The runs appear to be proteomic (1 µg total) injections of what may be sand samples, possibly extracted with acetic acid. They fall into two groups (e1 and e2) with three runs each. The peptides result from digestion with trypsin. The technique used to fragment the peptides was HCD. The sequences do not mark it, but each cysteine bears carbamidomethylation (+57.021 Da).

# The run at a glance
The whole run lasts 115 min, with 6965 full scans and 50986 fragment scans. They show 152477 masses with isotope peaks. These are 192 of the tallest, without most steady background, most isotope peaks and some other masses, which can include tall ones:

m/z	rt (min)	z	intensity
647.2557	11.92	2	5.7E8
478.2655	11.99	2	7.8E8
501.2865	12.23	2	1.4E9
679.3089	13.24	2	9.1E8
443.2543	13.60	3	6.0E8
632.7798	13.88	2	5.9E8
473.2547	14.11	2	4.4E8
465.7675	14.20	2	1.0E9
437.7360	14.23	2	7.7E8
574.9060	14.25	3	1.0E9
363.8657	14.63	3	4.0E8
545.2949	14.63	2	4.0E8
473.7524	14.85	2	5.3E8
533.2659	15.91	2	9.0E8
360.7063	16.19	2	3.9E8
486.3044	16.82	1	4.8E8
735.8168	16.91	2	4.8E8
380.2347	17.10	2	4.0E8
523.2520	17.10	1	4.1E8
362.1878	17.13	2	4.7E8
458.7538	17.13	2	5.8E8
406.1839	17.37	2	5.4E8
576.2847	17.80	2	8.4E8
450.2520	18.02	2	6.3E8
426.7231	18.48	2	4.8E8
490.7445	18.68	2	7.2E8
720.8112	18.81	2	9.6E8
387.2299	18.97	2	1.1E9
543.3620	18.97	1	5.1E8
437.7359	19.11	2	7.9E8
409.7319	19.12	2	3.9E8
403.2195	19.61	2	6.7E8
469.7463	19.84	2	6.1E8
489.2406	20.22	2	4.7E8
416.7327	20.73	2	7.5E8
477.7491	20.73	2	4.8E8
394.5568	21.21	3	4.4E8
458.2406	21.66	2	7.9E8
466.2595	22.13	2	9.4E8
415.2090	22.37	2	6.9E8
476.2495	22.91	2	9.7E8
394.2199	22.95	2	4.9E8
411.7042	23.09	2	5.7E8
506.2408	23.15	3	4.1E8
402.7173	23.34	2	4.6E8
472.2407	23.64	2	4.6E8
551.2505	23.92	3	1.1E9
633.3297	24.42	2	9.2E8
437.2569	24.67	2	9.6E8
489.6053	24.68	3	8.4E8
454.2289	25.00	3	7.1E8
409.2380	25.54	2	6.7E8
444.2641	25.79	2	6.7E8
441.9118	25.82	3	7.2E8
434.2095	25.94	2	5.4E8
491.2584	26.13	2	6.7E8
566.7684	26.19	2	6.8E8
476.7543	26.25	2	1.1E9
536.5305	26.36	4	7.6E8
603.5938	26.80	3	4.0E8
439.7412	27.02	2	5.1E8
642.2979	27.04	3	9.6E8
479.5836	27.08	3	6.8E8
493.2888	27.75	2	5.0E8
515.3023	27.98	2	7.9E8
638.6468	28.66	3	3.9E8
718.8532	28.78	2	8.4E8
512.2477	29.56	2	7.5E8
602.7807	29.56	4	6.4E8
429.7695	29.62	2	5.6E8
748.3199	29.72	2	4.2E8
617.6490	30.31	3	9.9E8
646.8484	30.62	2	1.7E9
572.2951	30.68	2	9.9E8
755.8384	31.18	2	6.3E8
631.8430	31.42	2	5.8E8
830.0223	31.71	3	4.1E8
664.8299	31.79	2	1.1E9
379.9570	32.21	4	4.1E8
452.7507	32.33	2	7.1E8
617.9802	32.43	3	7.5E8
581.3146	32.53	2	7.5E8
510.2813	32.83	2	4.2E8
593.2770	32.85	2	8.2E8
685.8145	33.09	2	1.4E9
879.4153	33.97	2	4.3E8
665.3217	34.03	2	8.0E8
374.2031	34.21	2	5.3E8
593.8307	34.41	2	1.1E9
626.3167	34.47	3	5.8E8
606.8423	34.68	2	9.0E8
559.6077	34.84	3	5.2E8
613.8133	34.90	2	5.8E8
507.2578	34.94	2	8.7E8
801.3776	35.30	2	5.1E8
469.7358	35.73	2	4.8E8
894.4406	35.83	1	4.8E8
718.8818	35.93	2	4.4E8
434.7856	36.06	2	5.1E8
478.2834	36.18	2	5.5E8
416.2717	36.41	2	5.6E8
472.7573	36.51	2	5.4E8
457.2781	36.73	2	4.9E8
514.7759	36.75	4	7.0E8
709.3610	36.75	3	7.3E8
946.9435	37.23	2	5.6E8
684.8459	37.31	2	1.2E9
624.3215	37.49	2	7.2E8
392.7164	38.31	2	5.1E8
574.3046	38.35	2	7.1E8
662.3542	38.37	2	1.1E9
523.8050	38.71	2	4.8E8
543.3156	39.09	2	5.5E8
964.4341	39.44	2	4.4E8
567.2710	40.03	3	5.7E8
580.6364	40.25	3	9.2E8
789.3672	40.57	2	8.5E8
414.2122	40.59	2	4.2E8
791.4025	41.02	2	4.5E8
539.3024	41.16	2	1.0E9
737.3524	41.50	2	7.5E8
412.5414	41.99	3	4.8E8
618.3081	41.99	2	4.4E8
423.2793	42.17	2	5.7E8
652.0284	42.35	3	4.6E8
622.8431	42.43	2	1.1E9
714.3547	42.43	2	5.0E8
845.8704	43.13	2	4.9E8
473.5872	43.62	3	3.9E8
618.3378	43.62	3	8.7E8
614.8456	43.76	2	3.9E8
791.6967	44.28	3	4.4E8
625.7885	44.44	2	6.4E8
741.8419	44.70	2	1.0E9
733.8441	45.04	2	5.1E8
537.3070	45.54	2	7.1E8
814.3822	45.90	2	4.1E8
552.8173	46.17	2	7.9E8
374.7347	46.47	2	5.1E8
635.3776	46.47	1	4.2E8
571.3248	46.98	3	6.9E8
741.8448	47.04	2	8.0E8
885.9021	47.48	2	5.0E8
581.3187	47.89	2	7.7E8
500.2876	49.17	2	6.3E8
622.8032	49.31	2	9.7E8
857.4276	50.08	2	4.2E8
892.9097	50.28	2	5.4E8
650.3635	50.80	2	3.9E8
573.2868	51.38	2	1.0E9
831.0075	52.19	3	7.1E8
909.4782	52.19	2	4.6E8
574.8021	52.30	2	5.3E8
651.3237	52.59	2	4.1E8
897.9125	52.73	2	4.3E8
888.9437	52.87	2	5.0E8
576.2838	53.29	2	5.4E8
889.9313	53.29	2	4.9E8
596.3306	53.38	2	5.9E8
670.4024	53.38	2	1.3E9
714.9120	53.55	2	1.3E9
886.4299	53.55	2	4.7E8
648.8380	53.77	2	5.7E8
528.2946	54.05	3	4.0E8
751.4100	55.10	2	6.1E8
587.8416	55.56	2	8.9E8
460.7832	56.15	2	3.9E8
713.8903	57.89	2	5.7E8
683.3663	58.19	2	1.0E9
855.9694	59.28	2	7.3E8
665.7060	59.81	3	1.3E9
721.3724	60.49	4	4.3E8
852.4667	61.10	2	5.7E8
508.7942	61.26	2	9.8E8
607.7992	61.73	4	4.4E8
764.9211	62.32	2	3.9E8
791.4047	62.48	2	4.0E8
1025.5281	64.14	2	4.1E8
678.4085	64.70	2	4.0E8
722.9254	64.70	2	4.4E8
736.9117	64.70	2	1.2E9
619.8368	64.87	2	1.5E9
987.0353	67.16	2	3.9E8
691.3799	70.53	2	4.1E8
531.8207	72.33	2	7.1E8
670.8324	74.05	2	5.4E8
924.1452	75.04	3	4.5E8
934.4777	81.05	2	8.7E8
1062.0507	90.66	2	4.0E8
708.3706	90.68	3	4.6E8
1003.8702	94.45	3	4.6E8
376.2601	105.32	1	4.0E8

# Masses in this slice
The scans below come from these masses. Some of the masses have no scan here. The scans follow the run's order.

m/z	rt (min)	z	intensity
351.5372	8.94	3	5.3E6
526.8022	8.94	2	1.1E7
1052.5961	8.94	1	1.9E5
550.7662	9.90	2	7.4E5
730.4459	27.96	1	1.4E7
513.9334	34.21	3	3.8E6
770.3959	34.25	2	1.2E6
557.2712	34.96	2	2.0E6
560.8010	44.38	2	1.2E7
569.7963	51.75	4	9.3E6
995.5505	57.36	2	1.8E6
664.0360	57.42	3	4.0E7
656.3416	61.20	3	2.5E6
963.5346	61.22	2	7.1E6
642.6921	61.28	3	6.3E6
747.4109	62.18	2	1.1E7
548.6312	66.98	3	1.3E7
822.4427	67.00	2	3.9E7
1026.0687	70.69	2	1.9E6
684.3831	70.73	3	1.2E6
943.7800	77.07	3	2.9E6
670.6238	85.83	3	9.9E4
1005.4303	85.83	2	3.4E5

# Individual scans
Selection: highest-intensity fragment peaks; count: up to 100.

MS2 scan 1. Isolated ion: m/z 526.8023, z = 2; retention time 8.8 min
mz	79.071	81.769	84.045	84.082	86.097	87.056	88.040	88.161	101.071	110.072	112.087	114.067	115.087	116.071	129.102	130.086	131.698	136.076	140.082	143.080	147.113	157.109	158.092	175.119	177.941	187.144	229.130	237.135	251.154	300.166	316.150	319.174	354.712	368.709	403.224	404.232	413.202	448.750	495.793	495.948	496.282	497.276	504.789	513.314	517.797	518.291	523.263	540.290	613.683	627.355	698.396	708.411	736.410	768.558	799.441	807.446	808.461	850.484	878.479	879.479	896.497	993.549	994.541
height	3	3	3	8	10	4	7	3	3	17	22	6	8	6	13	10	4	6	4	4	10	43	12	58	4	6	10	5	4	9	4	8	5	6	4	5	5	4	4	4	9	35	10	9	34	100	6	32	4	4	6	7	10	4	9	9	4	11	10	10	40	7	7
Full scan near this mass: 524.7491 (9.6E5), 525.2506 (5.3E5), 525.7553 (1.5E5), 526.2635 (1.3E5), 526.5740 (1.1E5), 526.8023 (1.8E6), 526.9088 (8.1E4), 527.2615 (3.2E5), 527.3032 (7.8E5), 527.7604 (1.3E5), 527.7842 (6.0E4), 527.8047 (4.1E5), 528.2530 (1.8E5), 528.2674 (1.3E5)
Peptide: RPTANPVAAR
Match probability: 99%
Peak identities:
  175.119 y1
  513.314 y5
  627.355 y6
  698.396 y7
  799.441 y8
  896.497 y9
  448.750 y9 2+
  540.290 b5
  319.174 b6 2+
  736.410 b7
  368.709 b7 2+
  807.446 b8
  404.232 b8 2+
  878.479 b9
  157.109 y1-H2O
  158.092 y1-NH3
  229.130 y2-NH3
  300.166 y3-NH3
  496.282 y5-NH3
  879.479 y9-NH3
  237.135 b2-NH3
  523.263 b5-NH3
  708.411 a7
  850.484 a9
  517.797 precursor-H2O 2+
  518.291 precursor-NH3 2+
  115.087 int. AA-CO
  143.080 int. AA
  87.056 immonium N
  112.087 immonium R-NH3

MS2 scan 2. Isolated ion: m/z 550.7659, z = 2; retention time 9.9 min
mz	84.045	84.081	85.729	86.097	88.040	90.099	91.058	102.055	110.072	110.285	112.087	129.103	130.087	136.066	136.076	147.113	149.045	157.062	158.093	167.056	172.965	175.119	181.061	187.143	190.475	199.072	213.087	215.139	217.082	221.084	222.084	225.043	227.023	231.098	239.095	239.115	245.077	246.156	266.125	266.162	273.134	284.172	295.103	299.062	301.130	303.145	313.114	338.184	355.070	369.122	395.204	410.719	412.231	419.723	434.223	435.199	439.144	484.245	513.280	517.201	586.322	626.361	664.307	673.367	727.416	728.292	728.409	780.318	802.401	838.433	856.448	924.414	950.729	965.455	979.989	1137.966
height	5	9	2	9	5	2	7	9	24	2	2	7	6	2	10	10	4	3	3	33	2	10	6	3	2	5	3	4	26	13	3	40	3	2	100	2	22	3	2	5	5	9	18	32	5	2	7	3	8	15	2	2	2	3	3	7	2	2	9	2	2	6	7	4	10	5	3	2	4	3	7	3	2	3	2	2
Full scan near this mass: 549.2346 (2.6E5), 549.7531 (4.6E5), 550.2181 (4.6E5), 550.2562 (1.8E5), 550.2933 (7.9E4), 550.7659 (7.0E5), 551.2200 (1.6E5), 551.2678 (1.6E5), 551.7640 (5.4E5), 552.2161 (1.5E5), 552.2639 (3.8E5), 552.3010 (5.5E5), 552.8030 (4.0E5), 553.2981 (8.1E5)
Peptide: DEETLTQHK
Match probability: 99%
Peak identities:
  147.113 y1
  284.172 y2
  412.231 y3
  513.280 y4
  626.361 y5
  727.416 y6
  856.448 y7
  245.077 b2
  129.103 y1-H2O
  130.087 y1-NH3
  266.162 y2-H2O
  395.204 y3-NH3
  838.433 y7-H2O
  419.723 y7-H2O 2+
  484.245 y8-H2O 2+
  88.040 a1
  217.082 a2
  84.045 immonium E-H2O
  84.081 immonium K-NH3
  86.097 immonium L/I
  102.055 immonium E
  110.072 immonium H

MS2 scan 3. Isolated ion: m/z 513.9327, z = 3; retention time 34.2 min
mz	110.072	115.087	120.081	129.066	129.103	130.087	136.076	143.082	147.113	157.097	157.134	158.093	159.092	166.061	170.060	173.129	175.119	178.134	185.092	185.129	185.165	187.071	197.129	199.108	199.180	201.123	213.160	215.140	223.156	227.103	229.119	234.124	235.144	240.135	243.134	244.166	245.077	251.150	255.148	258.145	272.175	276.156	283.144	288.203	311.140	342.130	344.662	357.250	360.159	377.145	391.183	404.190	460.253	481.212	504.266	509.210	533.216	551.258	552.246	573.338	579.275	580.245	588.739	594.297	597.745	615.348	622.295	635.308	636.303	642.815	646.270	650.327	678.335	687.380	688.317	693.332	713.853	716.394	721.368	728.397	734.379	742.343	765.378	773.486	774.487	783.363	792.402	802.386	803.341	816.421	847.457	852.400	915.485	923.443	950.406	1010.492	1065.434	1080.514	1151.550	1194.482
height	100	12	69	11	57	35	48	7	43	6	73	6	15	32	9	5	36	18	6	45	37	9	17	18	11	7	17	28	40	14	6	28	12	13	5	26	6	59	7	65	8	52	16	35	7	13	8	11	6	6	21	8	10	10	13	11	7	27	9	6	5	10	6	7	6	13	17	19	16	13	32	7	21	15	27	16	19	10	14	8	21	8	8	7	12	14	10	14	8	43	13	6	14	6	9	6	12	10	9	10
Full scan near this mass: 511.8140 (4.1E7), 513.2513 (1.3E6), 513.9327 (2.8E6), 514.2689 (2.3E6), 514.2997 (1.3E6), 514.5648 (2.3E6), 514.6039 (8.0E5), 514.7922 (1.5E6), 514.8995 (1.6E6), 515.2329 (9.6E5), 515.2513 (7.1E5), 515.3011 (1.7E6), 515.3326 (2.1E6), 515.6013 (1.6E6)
Peptide: IAAGENHLVMLDEK
Match probability: 99%
Peak identities:
  147.113 y1
  276.156 y2
  391.183 y3
  504.266 y4
  635.308 y5
  734.379 y6
  847.457 y7
  642.815 y11 2+
  678.335 y12 2+
  713.853 y13 2+
  185.129 b2
  693.332 b7
  129.103 y1-H2O
  130.087 y1-NH3
  258.145 y2-H2O
  157.134 a2
  360.159 int. MLD
  110.072 immonium H

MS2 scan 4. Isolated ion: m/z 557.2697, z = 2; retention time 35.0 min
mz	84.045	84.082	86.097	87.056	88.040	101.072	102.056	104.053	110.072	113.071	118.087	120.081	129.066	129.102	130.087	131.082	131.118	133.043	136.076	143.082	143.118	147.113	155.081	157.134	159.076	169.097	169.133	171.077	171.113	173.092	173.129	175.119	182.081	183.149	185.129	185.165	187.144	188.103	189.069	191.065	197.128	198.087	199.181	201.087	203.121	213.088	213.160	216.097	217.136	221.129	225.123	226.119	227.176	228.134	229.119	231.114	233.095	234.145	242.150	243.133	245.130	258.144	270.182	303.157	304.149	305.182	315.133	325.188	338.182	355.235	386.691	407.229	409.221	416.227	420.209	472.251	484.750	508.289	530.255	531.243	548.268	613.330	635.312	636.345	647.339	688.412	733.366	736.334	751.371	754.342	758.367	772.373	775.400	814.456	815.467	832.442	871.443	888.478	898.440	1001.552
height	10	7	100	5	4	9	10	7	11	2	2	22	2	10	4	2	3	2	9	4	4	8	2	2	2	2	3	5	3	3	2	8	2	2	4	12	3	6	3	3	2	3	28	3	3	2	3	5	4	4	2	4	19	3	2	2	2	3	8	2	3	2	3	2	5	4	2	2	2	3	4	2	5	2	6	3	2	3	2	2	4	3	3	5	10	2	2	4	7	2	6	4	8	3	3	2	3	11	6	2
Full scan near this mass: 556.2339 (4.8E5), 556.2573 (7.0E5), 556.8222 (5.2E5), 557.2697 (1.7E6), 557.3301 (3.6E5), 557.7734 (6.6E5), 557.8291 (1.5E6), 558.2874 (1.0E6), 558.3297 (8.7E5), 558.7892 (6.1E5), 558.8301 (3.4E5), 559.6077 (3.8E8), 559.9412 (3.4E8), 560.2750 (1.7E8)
Peptide: NTFDQVAYR
Match probability: 95%
Peak identities:
  175.119 y1
  338.182 y2
  409.221 y3
  508.289 y4
  636.345 y5
  751.371 y6
  898.440 y7
  216.097 b2
  733.366 y6-H2O
  198.087 b2-H2O
  87.056 a1
  188.103 a2
  548.268 precursor-H2O 2+
  84.045 immonium Q-NH3
  88.040 immonium D
  101.072 immonium Q
  120.081 immonium F
  136.076 immonium Y

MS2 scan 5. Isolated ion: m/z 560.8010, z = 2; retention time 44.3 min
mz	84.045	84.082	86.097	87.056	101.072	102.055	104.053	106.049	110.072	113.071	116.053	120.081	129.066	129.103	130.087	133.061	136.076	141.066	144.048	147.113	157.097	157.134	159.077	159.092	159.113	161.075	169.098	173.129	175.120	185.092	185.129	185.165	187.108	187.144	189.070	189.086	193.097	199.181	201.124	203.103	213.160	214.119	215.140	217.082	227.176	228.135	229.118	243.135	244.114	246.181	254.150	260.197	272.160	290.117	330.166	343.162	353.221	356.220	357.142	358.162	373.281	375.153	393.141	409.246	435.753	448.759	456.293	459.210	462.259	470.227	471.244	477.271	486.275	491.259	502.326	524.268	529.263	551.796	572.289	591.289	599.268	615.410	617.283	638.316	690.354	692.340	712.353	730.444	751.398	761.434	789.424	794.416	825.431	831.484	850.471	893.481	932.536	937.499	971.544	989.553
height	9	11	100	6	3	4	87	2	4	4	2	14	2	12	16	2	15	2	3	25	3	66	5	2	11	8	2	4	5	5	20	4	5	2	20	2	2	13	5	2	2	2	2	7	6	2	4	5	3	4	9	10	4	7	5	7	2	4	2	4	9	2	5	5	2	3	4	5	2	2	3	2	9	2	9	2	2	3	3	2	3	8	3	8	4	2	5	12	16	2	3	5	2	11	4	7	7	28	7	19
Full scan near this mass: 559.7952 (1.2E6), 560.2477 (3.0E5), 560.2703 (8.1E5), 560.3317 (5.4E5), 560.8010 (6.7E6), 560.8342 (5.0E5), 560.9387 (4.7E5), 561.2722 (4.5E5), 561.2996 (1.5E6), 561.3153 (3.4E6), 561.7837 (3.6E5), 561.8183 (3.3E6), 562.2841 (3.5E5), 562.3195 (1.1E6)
Peptide: MGTTDIELLK
Match probability: 99%
Peak identities:
  147.113 y1
  260.197 y2
  373.281 y3
  502.326 y4
  615.410 y5
  831.484 y7
  932.536 y8
  989.553 y9
  189.070 b2
  290.117 b3
  129.103 y1-H2O
  130.087 y1-NH3
  971.544 y9-H2O
  486.275 y9-H2O 2+
  161.075 a2
  551.796 precursor-H2O 2+
  141.066 int. GT-H2O
  159.077 int. GT
  185.092 int. TT-H2O
  189.086 int. TD-CO
  199.181 int. LL-CO
  201.124 int. DI-CO
  203.103 int. TT
  215.140 int. IE-CO
  217.082 int. TD
  227.176 int. LL
  229.118 int. DI
  243.135 int. IE
  330.166 int. TDI
  356.220 int. IEL
  358.162 int. DIE
  375.153 int. GTTD
  459.210 int. TDIE
  471.244 int. DIEL
  84.045 immonium E-H2O
  84.082 immonium K-NH3
  86.097 immonium L/I
  102.055 immonium E
  104.053 immonium M
Further peaks fit a co-eluting peptide: AISVLNDYVK [z=2] - b2 185.129, y2 246.181, b3 272.160, y3 409.246, y5 638.316, y6 751.398, y7 850.471, y8 937.499

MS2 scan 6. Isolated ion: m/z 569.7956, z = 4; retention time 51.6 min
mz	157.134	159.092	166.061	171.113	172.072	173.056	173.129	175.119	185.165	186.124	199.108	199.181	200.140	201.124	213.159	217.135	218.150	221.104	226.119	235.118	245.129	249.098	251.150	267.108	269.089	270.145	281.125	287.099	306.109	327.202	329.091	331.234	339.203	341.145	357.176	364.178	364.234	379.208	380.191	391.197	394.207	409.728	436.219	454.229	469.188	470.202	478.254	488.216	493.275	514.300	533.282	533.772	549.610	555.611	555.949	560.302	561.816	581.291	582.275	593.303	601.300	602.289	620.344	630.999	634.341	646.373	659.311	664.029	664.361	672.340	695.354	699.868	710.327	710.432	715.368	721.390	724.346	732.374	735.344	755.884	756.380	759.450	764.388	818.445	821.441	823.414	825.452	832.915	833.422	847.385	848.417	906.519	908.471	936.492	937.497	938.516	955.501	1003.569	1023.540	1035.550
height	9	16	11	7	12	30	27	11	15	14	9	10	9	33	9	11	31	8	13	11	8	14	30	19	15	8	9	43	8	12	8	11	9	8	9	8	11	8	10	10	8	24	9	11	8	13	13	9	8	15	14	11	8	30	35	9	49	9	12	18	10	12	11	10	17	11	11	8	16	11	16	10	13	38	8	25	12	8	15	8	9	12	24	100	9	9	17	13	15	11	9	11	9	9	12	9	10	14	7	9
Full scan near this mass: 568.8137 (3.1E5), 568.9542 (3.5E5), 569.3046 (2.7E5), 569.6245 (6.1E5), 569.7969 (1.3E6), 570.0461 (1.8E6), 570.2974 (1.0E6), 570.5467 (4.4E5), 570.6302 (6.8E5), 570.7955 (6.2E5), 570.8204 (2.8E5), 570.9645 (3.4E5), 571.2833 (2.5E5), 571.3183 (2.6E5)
Peptide: DGNVLLHEMAIQHPTASMIAK
Match probability: 99%
Peak identities:
  218.150 y2
  331.234 y3
  620.344 y6
  721.390 y7
  818.445 y8
  409.728 y8 2+
  955.501 y9
  478.254 y9 2+
  634.341 y12 2+
  699.868 y13 2+
  764.388 y14 2+
  832.915 y15 2+
  555.611 y15 3+
  593.303 y16 3+
  630.999 y17 3+
  664.029 y18 3+
  173.056 b2
  287.099 b3
  200.140 y2-H2O
  201.124 y2-NH3
  937.497 y9-H2O
  533.282 y10-H2O 2+
  533.772 y10-NH3 2+
  755.884 y14-NH3 2+
  269.089 b3-H2O
  732.374 b7-NH3
  270.145 int. PTA
  327.202 int. NVL
  357.176 int. PTAS
  364.234 int. LLH
  379.208 int. IQH
  380.191 int. LHE
  469.188 int. HEMA
  488.216 int. PTASM
  493.275 int. LLHE
  601.300 int. PTASMI
  555.949 y15 3+ 13C
  664.361 y18 3+ 13C
  756.380 y14-NH3 2+ 13C
  833.422 y15 2+ 13C

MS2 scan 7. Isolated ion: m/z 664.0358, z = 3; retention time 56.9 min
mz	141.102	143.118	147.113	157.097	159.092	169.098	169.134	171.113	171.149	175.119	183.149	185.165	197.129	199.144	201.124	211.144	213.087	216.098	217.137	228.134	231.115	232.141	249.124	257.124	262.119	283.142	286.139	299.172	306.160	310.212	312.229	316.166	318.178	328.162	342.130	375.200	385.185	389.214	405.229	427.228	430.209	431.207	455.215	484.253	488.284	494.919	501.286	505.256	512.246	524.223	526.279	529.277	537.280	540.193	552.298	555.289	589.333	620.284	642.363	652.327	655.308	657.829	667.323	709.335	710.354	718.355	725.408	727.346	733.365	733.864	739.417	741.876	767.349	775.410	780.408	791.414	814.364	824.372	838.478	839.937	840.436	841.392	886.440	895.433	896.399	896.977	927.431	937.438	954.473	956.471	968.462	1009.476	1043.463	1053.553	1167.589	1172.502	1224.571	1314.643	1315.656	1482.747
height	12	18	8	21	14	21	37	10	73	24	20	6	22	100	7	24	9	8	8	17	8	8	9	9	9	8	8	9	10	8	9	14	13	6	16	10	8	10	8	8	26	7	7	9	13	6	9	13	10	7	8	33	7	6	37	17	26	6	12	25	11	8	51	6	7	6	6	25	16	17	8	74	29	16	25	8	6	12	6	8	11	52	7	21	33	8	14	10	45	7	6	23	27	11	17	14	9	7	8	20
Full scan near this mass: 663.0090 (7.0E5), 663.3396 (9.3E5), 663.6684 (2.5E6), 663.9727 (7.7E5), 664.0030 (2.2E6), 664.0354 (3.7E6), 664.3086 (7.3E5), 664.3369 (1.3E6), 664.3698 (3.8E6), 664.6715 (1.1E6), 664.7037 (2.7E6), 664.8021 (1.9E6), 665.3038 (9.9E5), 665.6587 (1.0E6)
Peptide: VVLPVPAFNVINGGSHAGNK
Match probability: 99%
Peak identities:
  147.113 y1
  318.178 y3
  389.214 y4
  526.279 y5
  727.346 y8
  841.392 y9
  954.473 y10
  1053.553 y11
  1167.589 y12
  1314.643 y13
  657.829 y13 2+
  1482.747 y15
  741.876 y15 2+
  791.414 y16 2+
  839.937 y17 2+
  199.144 b2
  312.229 b3
  709.335 y8-H2O
  824.372 y9-NH3
  733.365 y15-NH3 2+
  171.149 a2
  310.212 int. VLP
  316.166 int. PAF
  430.209 int. PAFN
  529.277 int. PAFNV
  642.363 int. PAFNVI
  733.864 y15-NH3 2+ 13C
  840.436 y17 2+ 13C
  1315.656 y13 13C
Further peaks fit a co-eluting peptide: GVEFEDFCLGR [z=2] - b2 157.097, y1 175.119, y2 232.141, b3 286.139, y4 505.256, y5 652.327, y6 767.349, y7 896.399, y8 1043.463, y9 1172.502

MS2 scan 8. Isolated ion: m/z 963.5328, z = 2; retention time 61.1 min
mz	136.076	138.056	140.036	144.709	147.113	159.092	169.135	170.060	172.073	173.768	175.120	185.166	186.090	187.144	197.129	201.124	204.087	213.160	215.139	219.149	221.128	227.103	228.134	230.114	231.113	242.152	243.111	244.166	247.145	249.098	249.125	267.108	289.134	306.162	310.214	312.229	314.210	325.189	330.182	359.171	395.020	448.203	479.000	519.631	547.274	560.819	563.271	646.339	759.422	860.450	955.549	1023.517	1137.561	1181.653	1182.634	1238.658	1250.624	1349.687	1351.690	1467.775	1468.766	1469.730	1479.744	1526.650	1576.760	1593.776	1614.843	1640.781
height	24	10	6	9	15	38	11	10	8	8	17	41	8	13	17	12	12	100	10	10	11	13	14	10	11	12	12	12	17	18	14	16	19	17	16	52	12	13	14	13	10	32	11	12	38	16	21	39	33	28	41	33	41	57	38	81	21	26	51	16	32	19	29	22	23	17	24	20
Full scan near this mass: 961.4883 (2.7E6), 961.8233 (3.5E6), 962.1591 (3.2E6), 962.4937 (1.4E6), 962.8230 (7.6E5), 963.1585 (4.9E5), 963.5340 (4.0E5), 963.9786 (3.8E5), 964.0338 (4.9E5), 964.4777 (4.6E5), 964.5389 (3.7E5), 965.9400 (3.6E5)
Peptide: LVVFTQGPEPVIVVEGDK
Match probability: 99%
Peak identities:
  147.113 y1
  448.203 y4
  547.274 y5
  646.339 y6
  759.422 y7
  955.549 y9
  1181.653 y11
  1238.658 y12
  1467.775 y14
  1614.843 y15
  213.160 b2
  312.229 b3
  1349.687 y13-NH3
  185.166 a2
  310.214 int. PVI

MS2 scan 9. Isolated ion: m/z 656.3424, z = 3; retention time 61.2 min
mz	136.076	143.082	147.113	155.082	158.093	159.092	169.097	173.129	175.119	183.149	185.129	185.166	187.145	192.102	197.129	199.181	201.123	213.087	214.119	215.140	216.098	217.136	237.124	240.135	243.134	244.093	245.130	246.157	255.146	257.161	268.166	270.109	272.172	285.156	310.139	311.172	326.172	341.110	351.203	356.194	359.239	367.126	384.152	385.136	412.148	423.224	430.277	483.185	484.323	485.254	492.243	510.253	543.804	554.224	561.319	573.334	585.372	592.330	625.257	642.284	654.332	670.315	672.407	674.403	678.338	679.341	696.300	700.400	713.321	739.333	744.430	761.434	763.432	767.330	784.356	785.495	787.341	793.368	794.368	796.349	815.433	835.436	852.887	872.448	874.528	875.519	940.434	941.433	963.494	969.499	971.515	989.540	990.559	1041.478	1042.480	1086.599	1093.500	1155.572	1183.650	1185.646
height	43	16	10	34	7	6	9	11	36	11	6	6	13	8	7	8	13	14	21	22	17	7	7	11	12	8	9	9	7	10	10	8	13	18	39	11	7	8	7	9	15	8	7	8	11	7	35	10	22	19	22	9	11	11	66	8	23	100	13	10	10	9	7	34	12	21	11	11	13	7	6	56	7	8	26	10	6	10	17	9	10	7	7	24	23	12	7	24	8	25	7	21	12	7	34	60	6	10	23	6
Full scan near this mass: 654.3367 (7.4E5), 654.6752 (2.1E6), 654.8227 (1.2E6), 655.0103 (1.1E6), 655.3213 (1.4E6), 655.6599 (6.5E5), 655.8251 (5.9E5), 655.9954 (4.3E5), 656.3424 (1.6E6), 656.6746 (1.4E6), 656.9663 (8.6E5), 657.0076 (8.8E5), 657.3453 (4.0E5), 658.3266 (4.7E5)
Peptide: AAAAANN(deam)GAAPPDLSLMALAR
Match probability: 60%
Also possible: AAAAAN(deam)NGAAPPDLSLMALAR - 35%
Peak identities (first sequence):
  175.119 y1
  246.157 y2
  359.239 y3
  430.277 y4
  561.319 y5
  674.403 y6
  761.434 y7
  874.528 y8
  989.540 y9
  1086.599 y10
  543.804 y10 2+
  1183.650 y11
  592.330 y11 2+
  143.082 b2
  214.119 b3
  285.156 b4
  356.194 b5
  642.284 b8
  713.321 b9
  784.356 b10
  1093.500 b13
  158.093 y1-NH3
  625.257 b8-NH3
  696.300 b9-NH3
  767.330 b10-NH3
  257.161 a4
  169.097 int. AP
  173.129 int. LS-CO
  185.129 int. AL
  201.123 int. LS
  213.087 int. PD
  217.136 int. LM-CO
  240.135 int. AAP
  244.093 int. N(deam)GA
  245.130 int. LM
  310.139 int. PPD
  326.172 int. PDL
  423.224 int. PPDL
  510.253 int. PPDLS

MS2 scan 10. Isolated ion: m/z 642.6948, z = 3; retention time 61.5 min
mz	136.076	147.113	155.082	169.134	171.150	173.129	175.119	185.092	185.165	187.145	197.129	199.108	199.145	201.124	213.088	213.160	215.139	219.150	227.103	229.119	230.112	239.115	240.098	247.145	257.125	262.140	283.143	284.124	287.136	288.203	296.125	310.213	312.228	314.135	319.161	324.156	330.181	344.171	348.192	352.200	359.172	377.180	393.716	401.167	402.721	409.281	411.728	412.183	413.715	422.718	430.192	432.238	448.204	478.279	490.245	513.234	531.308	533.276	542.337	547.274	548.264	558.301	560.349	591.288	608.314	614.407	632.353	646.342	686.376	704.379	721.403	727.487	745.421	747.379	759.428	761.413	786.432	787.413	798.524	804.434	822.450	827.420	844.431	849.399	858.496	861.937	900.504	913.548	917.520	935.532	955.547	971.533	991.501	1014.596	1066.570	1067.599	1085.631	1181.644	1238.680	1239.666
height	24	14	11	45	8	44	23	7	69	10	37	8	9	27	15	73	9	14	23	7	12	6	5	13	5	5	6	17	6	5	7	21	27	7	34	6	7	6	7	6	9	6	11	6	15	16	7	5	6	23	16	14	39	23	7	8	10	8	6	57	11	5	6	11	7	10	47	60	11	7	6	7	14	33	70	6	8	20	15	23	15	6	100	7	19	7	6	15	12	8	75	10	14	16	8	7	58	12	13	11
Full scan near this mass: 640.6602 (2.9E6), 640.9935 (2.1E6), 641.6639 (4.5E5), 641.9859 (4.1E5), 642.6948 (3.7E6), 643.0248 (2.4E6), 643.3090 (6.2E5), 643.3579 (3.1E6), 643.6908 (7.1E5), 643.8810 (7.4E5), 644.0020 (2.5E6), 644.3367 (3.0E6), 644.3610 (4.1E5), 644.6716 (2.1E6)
The same neutral mass as scan 8, at another charge and at about the same time. The peaks in common include that scan's y1, y4, y5, y6, y7, y9, y11 and y12.
Peptide: LVVFTQGPEPVIVVEGDK
Match probability: 99%
Peak identities:
  147.113 y1
  262.140 y2
  319.161 y3
  448.204 y4
  547.274 y5
  646.342 y6
  759.428 y7
  858.496 y8
  955.547 y9
  478.279 y9 2+
  1181.644 y11
  1238.680 y12
  213.160 b2
  312.228 b3
  560.349 b5
  745.421 b7
  971.533 b9
  430.192 y4-H2O
  1066.570 y10-H2O
  542.337 b5-H2O
  185.165 a2
  283.143 int. QGP
  284.124 int. GPE
  287.136 int. TQG
  310.213 int. PVI
  324.156 int. PEP
  330.181 int. VFT-H2O
  348.192 int. VFT
  359.172 int. FTQ-H2O
  377.180 int. FTQ
  401.167 int. VEGD
  409.281 int. PVIV
  412.183 int. QGPE

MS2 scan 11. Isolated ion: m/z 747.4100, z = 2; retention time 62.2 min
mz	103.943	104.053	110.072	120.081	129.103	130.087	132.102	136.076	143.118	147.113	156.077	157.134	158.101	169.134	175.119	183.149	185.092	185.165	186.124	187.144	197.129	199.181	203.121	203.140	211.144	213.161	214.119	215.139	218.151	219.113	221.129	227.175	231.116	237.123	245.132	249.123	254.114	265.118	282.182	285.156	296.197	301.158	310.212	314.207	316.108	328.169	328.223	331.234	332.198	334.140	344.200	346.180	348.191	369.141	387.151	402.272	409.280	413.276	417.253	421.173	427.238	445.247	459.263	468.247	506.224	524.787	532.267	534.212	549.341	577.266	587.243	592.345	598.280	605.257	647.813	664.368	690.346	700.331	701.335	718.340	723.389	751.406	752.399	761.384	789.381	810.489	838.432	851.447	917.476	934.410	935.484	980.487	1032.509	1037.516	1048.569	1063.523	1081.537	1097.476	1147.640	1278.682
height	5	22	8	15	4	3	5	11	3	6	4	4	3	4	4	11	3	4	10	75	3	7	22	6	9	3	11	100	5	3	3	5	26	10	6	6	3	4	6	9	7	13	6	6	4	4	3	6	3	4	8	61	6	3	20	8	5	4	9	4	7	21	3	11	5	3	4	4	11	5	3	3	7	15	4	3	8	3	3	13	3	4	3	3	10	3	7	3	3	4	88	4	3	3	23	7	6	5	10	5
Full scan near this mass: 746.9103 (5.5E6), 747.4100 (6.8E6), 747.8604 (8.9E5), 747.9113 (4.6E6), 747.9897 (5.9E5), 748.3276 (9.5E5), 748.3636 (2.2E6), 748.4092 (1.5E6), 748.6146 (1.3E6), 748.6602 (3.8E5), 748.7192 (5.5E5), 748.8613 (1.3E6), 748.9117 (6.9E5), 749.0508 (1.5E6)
Peptide: TLMVLPSSDFALAK selected as M+1
Match probability: 90%
Peak identities:
  147.113 y1
  218.151 y2
  331.234 y3
  402.272 y4
  549.341 y5
  664.368 y6
  751.406 y7
  838.432 y8
  935.484 y9
  468.247 y9 2+
  1048.569 y10
  524.787 y10 2+
  1147.640 y11
  1278.682 y12
  215.139 b2
  346.180 b3
  445.247 b4
  129.103 y1-H2O
  130.087 y1-NH3
  314.207 y3-NH3
  917.476 y9-H2O
  197.129 b2-H2O
  328.169 b3-H2O
  427.238 b4-H2O
  187.144 a2
  417.253 a4
  183.149 int. LP-CO
  185.092 int. PS
  185.165 int. VL-CO
  203.121 int. MV-CO
  211.144 int. LP
  213.161 int. VL
  219.113 int. FA
  231.116 int. MV
  245.132 int. LM
  310.212 int. VLP
  332.198 int. FAL
  334.140 int. DFA
  344.200 int. LMV
  387.151 int. PSSD
  421.173 int. SDFA
  605.257 int. PSSDFA
  104.053 immonium M
  120.081 immonium F

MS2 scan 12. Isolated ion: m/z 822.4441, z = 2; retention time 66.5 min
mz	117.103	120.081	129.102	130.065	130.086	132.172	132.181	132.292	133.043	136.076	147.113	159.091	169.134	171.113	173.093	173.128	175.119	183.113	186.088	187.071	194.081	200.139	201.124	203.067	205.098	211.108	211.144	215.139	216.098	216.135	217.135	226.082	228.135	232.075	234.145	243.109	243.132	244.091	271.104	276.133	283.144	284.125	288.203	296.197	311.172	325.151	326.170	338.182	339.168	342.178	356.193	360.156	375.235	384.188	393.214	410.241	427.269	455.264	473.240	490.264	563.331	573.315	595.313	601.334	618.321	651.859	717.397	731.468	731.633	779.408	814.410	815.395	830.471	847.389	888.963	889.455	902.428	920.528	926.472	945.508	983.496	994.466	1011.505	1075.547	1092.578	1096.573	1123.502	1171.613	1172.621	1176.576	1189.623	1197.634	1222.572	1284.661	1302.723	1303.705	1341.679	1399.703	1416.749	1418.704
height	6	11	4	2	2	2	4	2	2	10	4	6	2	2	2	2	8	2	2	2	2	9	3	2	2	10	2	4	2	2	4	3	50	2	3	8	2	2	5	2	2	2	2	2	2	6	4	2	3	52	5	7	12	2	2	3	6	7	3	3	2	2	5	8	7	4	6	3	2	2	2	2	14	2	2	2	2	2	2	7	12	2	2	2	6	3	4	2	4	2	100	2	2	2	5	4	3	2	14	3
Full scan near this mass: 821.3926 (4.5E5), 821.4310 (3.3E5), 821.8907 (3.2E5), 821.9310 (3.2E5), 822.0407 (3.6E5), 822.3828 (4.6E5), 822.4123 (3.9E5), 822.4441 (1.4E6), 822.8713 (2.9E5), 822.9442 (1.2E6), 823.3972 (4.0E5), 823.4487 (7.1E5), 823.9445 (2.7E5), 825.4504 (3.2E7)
Peptide: VQNLPFDLVQDSIR
Match probability: 99%
Peak identities:
  175.119 y1
  288.203 y2
  375.235 y3
  490.264 y4
  618.321 y5
  717.397 y6
  830.471 y7
  945.508 y8
  1092.578 y9
  1189.623 y10
  595.313 y10 2+
  1302.723 y11
  651.859 y11 2+
  1416.749 y12
  228.135 b2
  342.178 b3
  455.264 b4
  814.410 b7
  473.240 y4-NH3
  1075.547 y9-NH3
  1171.613 y10-H2O
  211.108 b2-NH3
  325.151 b3-NH3
  200.139 a2
  427.269 a4
  173.128 int. SI-CO
  183.113 int. SI-H2O
  201.124 int. SI
  203.067 int. DS
  211.144 int. LP
  216.098 int. QD-CO
  243.109 int. QN
  244.091 int. QD
  356.193 int. QNL
  360.156 int. PFD
  120.081 immonium F

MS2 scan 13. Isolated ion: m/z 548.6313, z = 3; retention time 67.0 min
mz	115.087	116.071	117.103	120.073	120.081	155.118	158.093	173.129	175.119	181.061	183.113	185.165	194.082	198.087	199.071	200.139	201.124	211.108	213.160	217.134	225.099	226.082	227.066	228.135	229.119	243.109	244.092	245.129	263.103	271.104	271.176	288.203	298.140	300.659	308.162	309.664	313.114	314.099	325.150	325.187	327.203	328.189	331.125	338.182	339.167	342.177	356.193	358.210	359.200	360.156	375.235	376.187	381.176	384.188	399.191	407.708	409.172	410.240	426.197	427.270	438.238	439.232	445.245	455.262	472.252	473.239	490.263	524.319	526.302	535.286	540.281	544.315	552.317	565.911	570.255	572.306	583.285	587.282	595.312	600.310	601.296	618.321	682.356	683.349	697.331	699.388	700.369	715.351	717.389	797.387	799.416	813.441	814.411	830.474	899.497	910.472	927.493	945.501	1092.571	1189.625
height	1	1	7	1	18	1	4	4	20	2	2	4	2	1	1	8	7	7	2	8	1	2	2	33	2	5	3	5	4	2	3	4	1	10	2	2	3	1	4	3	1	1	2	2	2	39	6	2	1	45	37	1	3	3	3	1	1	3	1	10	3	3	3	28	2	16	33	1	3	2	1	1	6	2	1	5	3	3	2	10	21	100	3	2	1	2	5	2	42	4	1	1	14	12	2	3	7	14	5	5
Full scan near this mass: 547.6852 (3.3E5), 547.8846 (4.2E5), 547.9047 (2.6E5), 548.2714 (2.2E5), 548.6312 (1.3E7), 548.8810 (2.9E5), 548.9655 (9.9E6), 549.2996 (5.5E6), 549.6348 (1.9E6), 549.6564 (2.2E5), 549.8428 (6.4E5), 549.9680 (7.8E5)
Same neutral mass as scan 12, in a different charge state. Shared peaks include that scan's y4, y5, y6, y7, y8, y9, y10 and y10 2+.
Peptide: VQNLPFDLVQDSIR
Match probability: 99%
Peak identities:
  175.119 y1
  288.203 y2
  375.235 y3
  490.263 y4
  618.321 y5
  309.664 y5 2+
  717.389 y6
  359.200 y6 2+
  830.474 y7
  945.501 y8
  1092.571 y9
  1189.625 y10
  595.312 y10 2+
  228.135 b2
  342.177 b3
  455.262 b4
  552.317 b5
  699.388 b6
  814.411 b7
  927.493 b8
  158.093 y1-NH3
  271.176 y2-NH3
  358.210 y3-NH3
  472.252 y4-H2O
  473.239 y4-NH3
  600.310 y5-H2O
  601.296 y5-NH3
  300.659 y5-H2O 2+
  700.369 y6-NH3
  813.441 y7-NH3
  211.108 b2-NH3
  325.150 b3-NH3
  438.238 b4-NH3
  535.286 b5-NH3
  682.356 b6-NH3
  797.387 b7-NH3
  910.472 b8-NH3
  200.139 a2
  427.270 a4
  524.319 a5
  899.497 a8
  173.129 int. SI-CO
  183.113 int. SI-H2O
  185.165 int. LV-CO
  201.124 int. SI
  213.160 int. LV
  217.134 int. PF-CO
  229.119 int. DL
  243.109 int. QN
  244.092 int. QD
  245.129 int. PF
  263.103 int. FD
  313.114 int. QDS-H2O
  325.187 int. NLP
  328.189 int. DLV
  331.125 int. QDS
  356.193 int. QNL
  360.156 int. PFD
  376.187 int. FDL
  572.306 int. PFDLV
  120.081 immonium F

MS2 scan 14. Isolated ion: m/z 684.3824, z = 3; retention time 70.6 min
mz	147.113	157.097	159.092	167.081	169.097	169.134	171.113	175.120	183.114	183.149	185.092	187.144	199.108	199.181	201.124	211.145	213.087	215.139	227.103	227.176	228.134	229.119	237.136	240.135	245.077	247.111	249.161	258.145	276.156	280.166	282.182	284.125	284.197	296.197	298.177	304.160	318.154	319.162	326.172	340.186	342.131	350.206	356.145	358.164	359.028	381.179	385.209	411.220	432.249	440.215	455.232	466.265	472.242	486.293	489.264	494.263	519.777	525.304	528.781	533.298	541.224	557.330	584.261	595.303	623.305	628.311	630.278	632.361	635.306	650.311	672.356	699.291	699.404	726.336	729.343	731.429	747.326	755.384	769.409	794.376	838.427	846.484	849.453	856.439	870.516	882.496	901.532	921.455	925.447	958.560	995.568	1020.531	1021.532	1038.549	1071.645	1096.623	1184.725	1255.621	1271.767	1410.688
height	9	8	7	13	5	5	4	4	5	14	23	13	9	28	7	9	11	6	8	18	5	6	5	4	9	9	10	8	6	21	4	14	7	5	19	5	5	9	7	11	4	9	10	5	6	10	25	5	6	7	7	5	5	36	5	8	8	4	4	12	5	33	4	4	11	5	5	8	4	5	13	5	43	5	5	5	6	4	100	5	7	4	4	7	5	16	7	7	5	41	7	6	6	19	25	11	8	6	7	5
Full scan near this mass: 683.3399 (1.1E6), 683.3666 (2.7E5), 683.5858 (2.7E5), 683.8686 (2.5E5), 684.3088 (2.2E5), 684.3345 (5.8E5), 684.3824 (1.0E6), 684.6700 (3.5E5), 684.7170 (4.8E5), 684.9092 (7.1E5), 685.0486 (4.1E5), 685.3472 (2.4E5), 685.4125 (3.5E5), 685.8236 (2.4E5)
Peptide: LLGIDENTVTLLPDAPIEK
Match probability: 99%
Peak identities:
  147.113 y1
  276.156 y2
  486.293 y4
  557.330 y5
  672.356 y6
  769.409 y7
  385.209 y7 2+
  882.496 y8
  995.568 y9
  1096.623 y10
  227.176 b2
  284.197 b3
  856.439 b8
  258.145 y2-H2O
  838.427 b8-H2O
  1038.549 b10-H2O
  199.181 a2
  282.182 int. API
  284.125 int. PDA
  326.172 int. LPD
  340.186 int. PIE
  358.164 int. IDE
  381.179 int. PDAP
  494.263 int. PDAPI
  623.305 int. PDAPIE

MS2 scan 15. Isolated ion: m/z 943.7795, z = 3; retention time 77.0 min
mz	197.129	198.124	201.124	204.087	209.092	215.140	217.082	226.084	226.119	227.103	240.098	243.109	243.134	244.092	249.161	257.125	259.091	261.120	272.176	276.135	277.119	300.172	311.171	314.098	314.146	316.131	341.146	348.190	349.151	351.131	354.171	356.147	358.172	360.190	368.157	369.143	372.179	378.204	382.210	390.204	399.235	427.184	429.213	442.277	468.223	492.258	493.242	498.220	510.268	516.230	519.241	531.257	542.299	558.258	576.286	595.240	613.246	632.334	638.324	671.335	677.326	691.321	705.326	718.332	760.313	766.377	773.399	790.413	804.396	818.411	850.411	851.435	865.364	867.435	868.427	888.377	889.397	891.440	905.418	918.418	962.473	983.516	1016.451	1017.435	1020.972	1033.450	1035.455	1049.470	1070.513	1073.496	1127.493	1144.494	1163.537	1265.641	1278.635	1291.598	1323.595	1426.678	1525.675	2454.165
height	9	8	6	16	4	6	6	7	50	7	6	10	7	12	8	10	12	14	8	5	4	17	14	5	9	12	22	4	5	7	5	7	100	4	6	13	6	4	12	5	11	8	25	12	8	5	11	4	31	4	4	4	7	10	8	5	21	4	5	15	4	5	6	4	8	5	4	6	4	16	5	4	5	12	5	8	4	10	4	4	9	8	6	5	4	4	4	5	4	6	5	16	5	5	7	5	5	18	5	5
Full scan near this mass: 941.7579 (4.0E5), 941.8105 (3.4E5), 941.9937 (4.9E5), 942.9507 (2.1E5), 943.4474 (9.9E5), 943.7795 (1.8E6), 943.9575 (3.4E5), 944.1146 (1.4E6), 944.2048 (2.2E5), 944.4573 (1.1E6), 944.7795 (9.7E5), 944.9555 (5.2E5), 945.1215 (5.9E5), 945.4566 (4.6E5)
Peptide: IWELEFPEEAADFQQQPVNAQPQN selected as M+1
Match probability: 85%
Peak identities:
  261.120 y2
  358.172 y3
  867.435 y8
  300.172 b2
  429.213 b3
  542.299 b4
  671.335 b5
  818.411 b6
  243.109 y2-H2O
  244.092 y2-NH3
  341.146 y3-NH3
  468.223 y4-H2O
  850.411 y8-NH3
  272.176 a2
  790.413 a6
  311.171 int. PVN
  314.146 int. NAQ
  356.147 int. PEE
  372.179 int. ELE
  382.210 int. PVNA
  390.204 int. LEF
  427.184 int. PEEA
  498.220 int. PEEAA
  510.268 int. PVNAQ
  558.258 int. WELE
  613.246 int. PEEAAD

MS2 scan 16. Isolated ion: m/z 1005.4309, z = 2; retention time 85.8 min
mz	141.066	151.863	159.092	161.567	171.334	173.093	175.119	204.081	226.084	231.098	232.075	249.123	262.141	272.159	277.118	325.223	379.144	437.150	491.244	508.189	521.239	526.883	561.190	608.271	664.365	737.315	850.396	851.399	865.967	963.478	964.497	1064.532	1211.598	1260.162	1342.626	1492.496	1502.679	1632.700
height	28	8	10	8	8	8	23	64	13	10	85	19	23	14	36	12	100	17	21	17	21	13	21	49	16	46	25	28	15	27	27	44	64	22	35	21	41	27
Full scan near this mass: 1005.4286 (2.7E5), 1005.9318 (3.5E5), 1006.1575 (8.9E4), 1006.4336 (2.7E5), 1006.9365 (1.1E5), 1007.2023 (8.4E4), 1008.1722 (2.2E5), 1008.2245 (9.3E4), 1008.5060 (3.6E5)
Peptide: CAFECMFTLLESCVDK
Match probability: 99%
Peak identities:
  262.141 y2
  521.239 y4
  608.271 y5
  737.315 y6
  850.396 y7
  963.478 y8
  1064.532 y9
  1211.598 y10
  1502.679 y12
  232.075 b2
  379.144 b3
  508.189 b4
  204.081 a2
  249.123 int. FT
  277.118 int. FE
  437.150 int. FEC
  851.399 y7 13C

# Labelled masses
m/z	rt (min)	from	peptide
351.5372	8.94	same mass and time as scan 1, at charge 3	RPTANPVAAR
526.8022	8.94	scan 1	RPTANPVAAR
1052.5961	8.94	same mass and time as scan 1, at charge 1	RPTANPVAAR
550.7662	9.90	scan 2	DEETLTQHK
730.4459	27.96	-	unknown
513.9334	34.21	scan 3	IAAGENHLVMLDEK
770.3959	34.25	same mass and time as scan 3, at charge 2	IAAGENHLVMLDEK
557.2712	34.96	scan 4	NTFDQVAYR
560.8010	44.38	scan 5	MGTTDIELLK
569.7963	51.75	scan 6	DGNVLLHEMAIQHPTASMIAK
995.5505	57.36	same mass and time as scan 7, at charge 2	VVLPVPAFNVINGGSHAGNK
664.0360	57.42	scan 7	VVLPVPAFNVINGGSHAGNK
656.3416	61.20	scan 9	AAAAANN(deam)GAAPPDLSLMALAR (site uncertain)
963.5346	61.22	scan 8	LVVFTQGPEPVIVVEGDK
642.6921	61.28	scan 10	LVVFTQGPEPVIVVEGDK
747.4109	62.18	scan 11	TLMVLPSSDFALAK selected as M+1
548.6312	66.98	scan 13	VQNLPFDLVQDSIR
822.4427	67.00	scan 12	VQNLPFDLVQDSIR
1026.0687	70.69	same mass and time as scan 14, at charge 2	LLGIDENTVTLLPDAPIEK
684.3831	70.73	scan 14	LLGIDENTVTLLPDAPIEK
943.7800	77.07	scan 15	IWELEFPEEAADFQQQPVNAQPQN selected as M+1
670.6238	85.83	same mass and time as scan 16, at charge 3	CAFECMFTLLESCVDK
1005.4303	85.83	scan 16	CAFECMFTLLESCVDK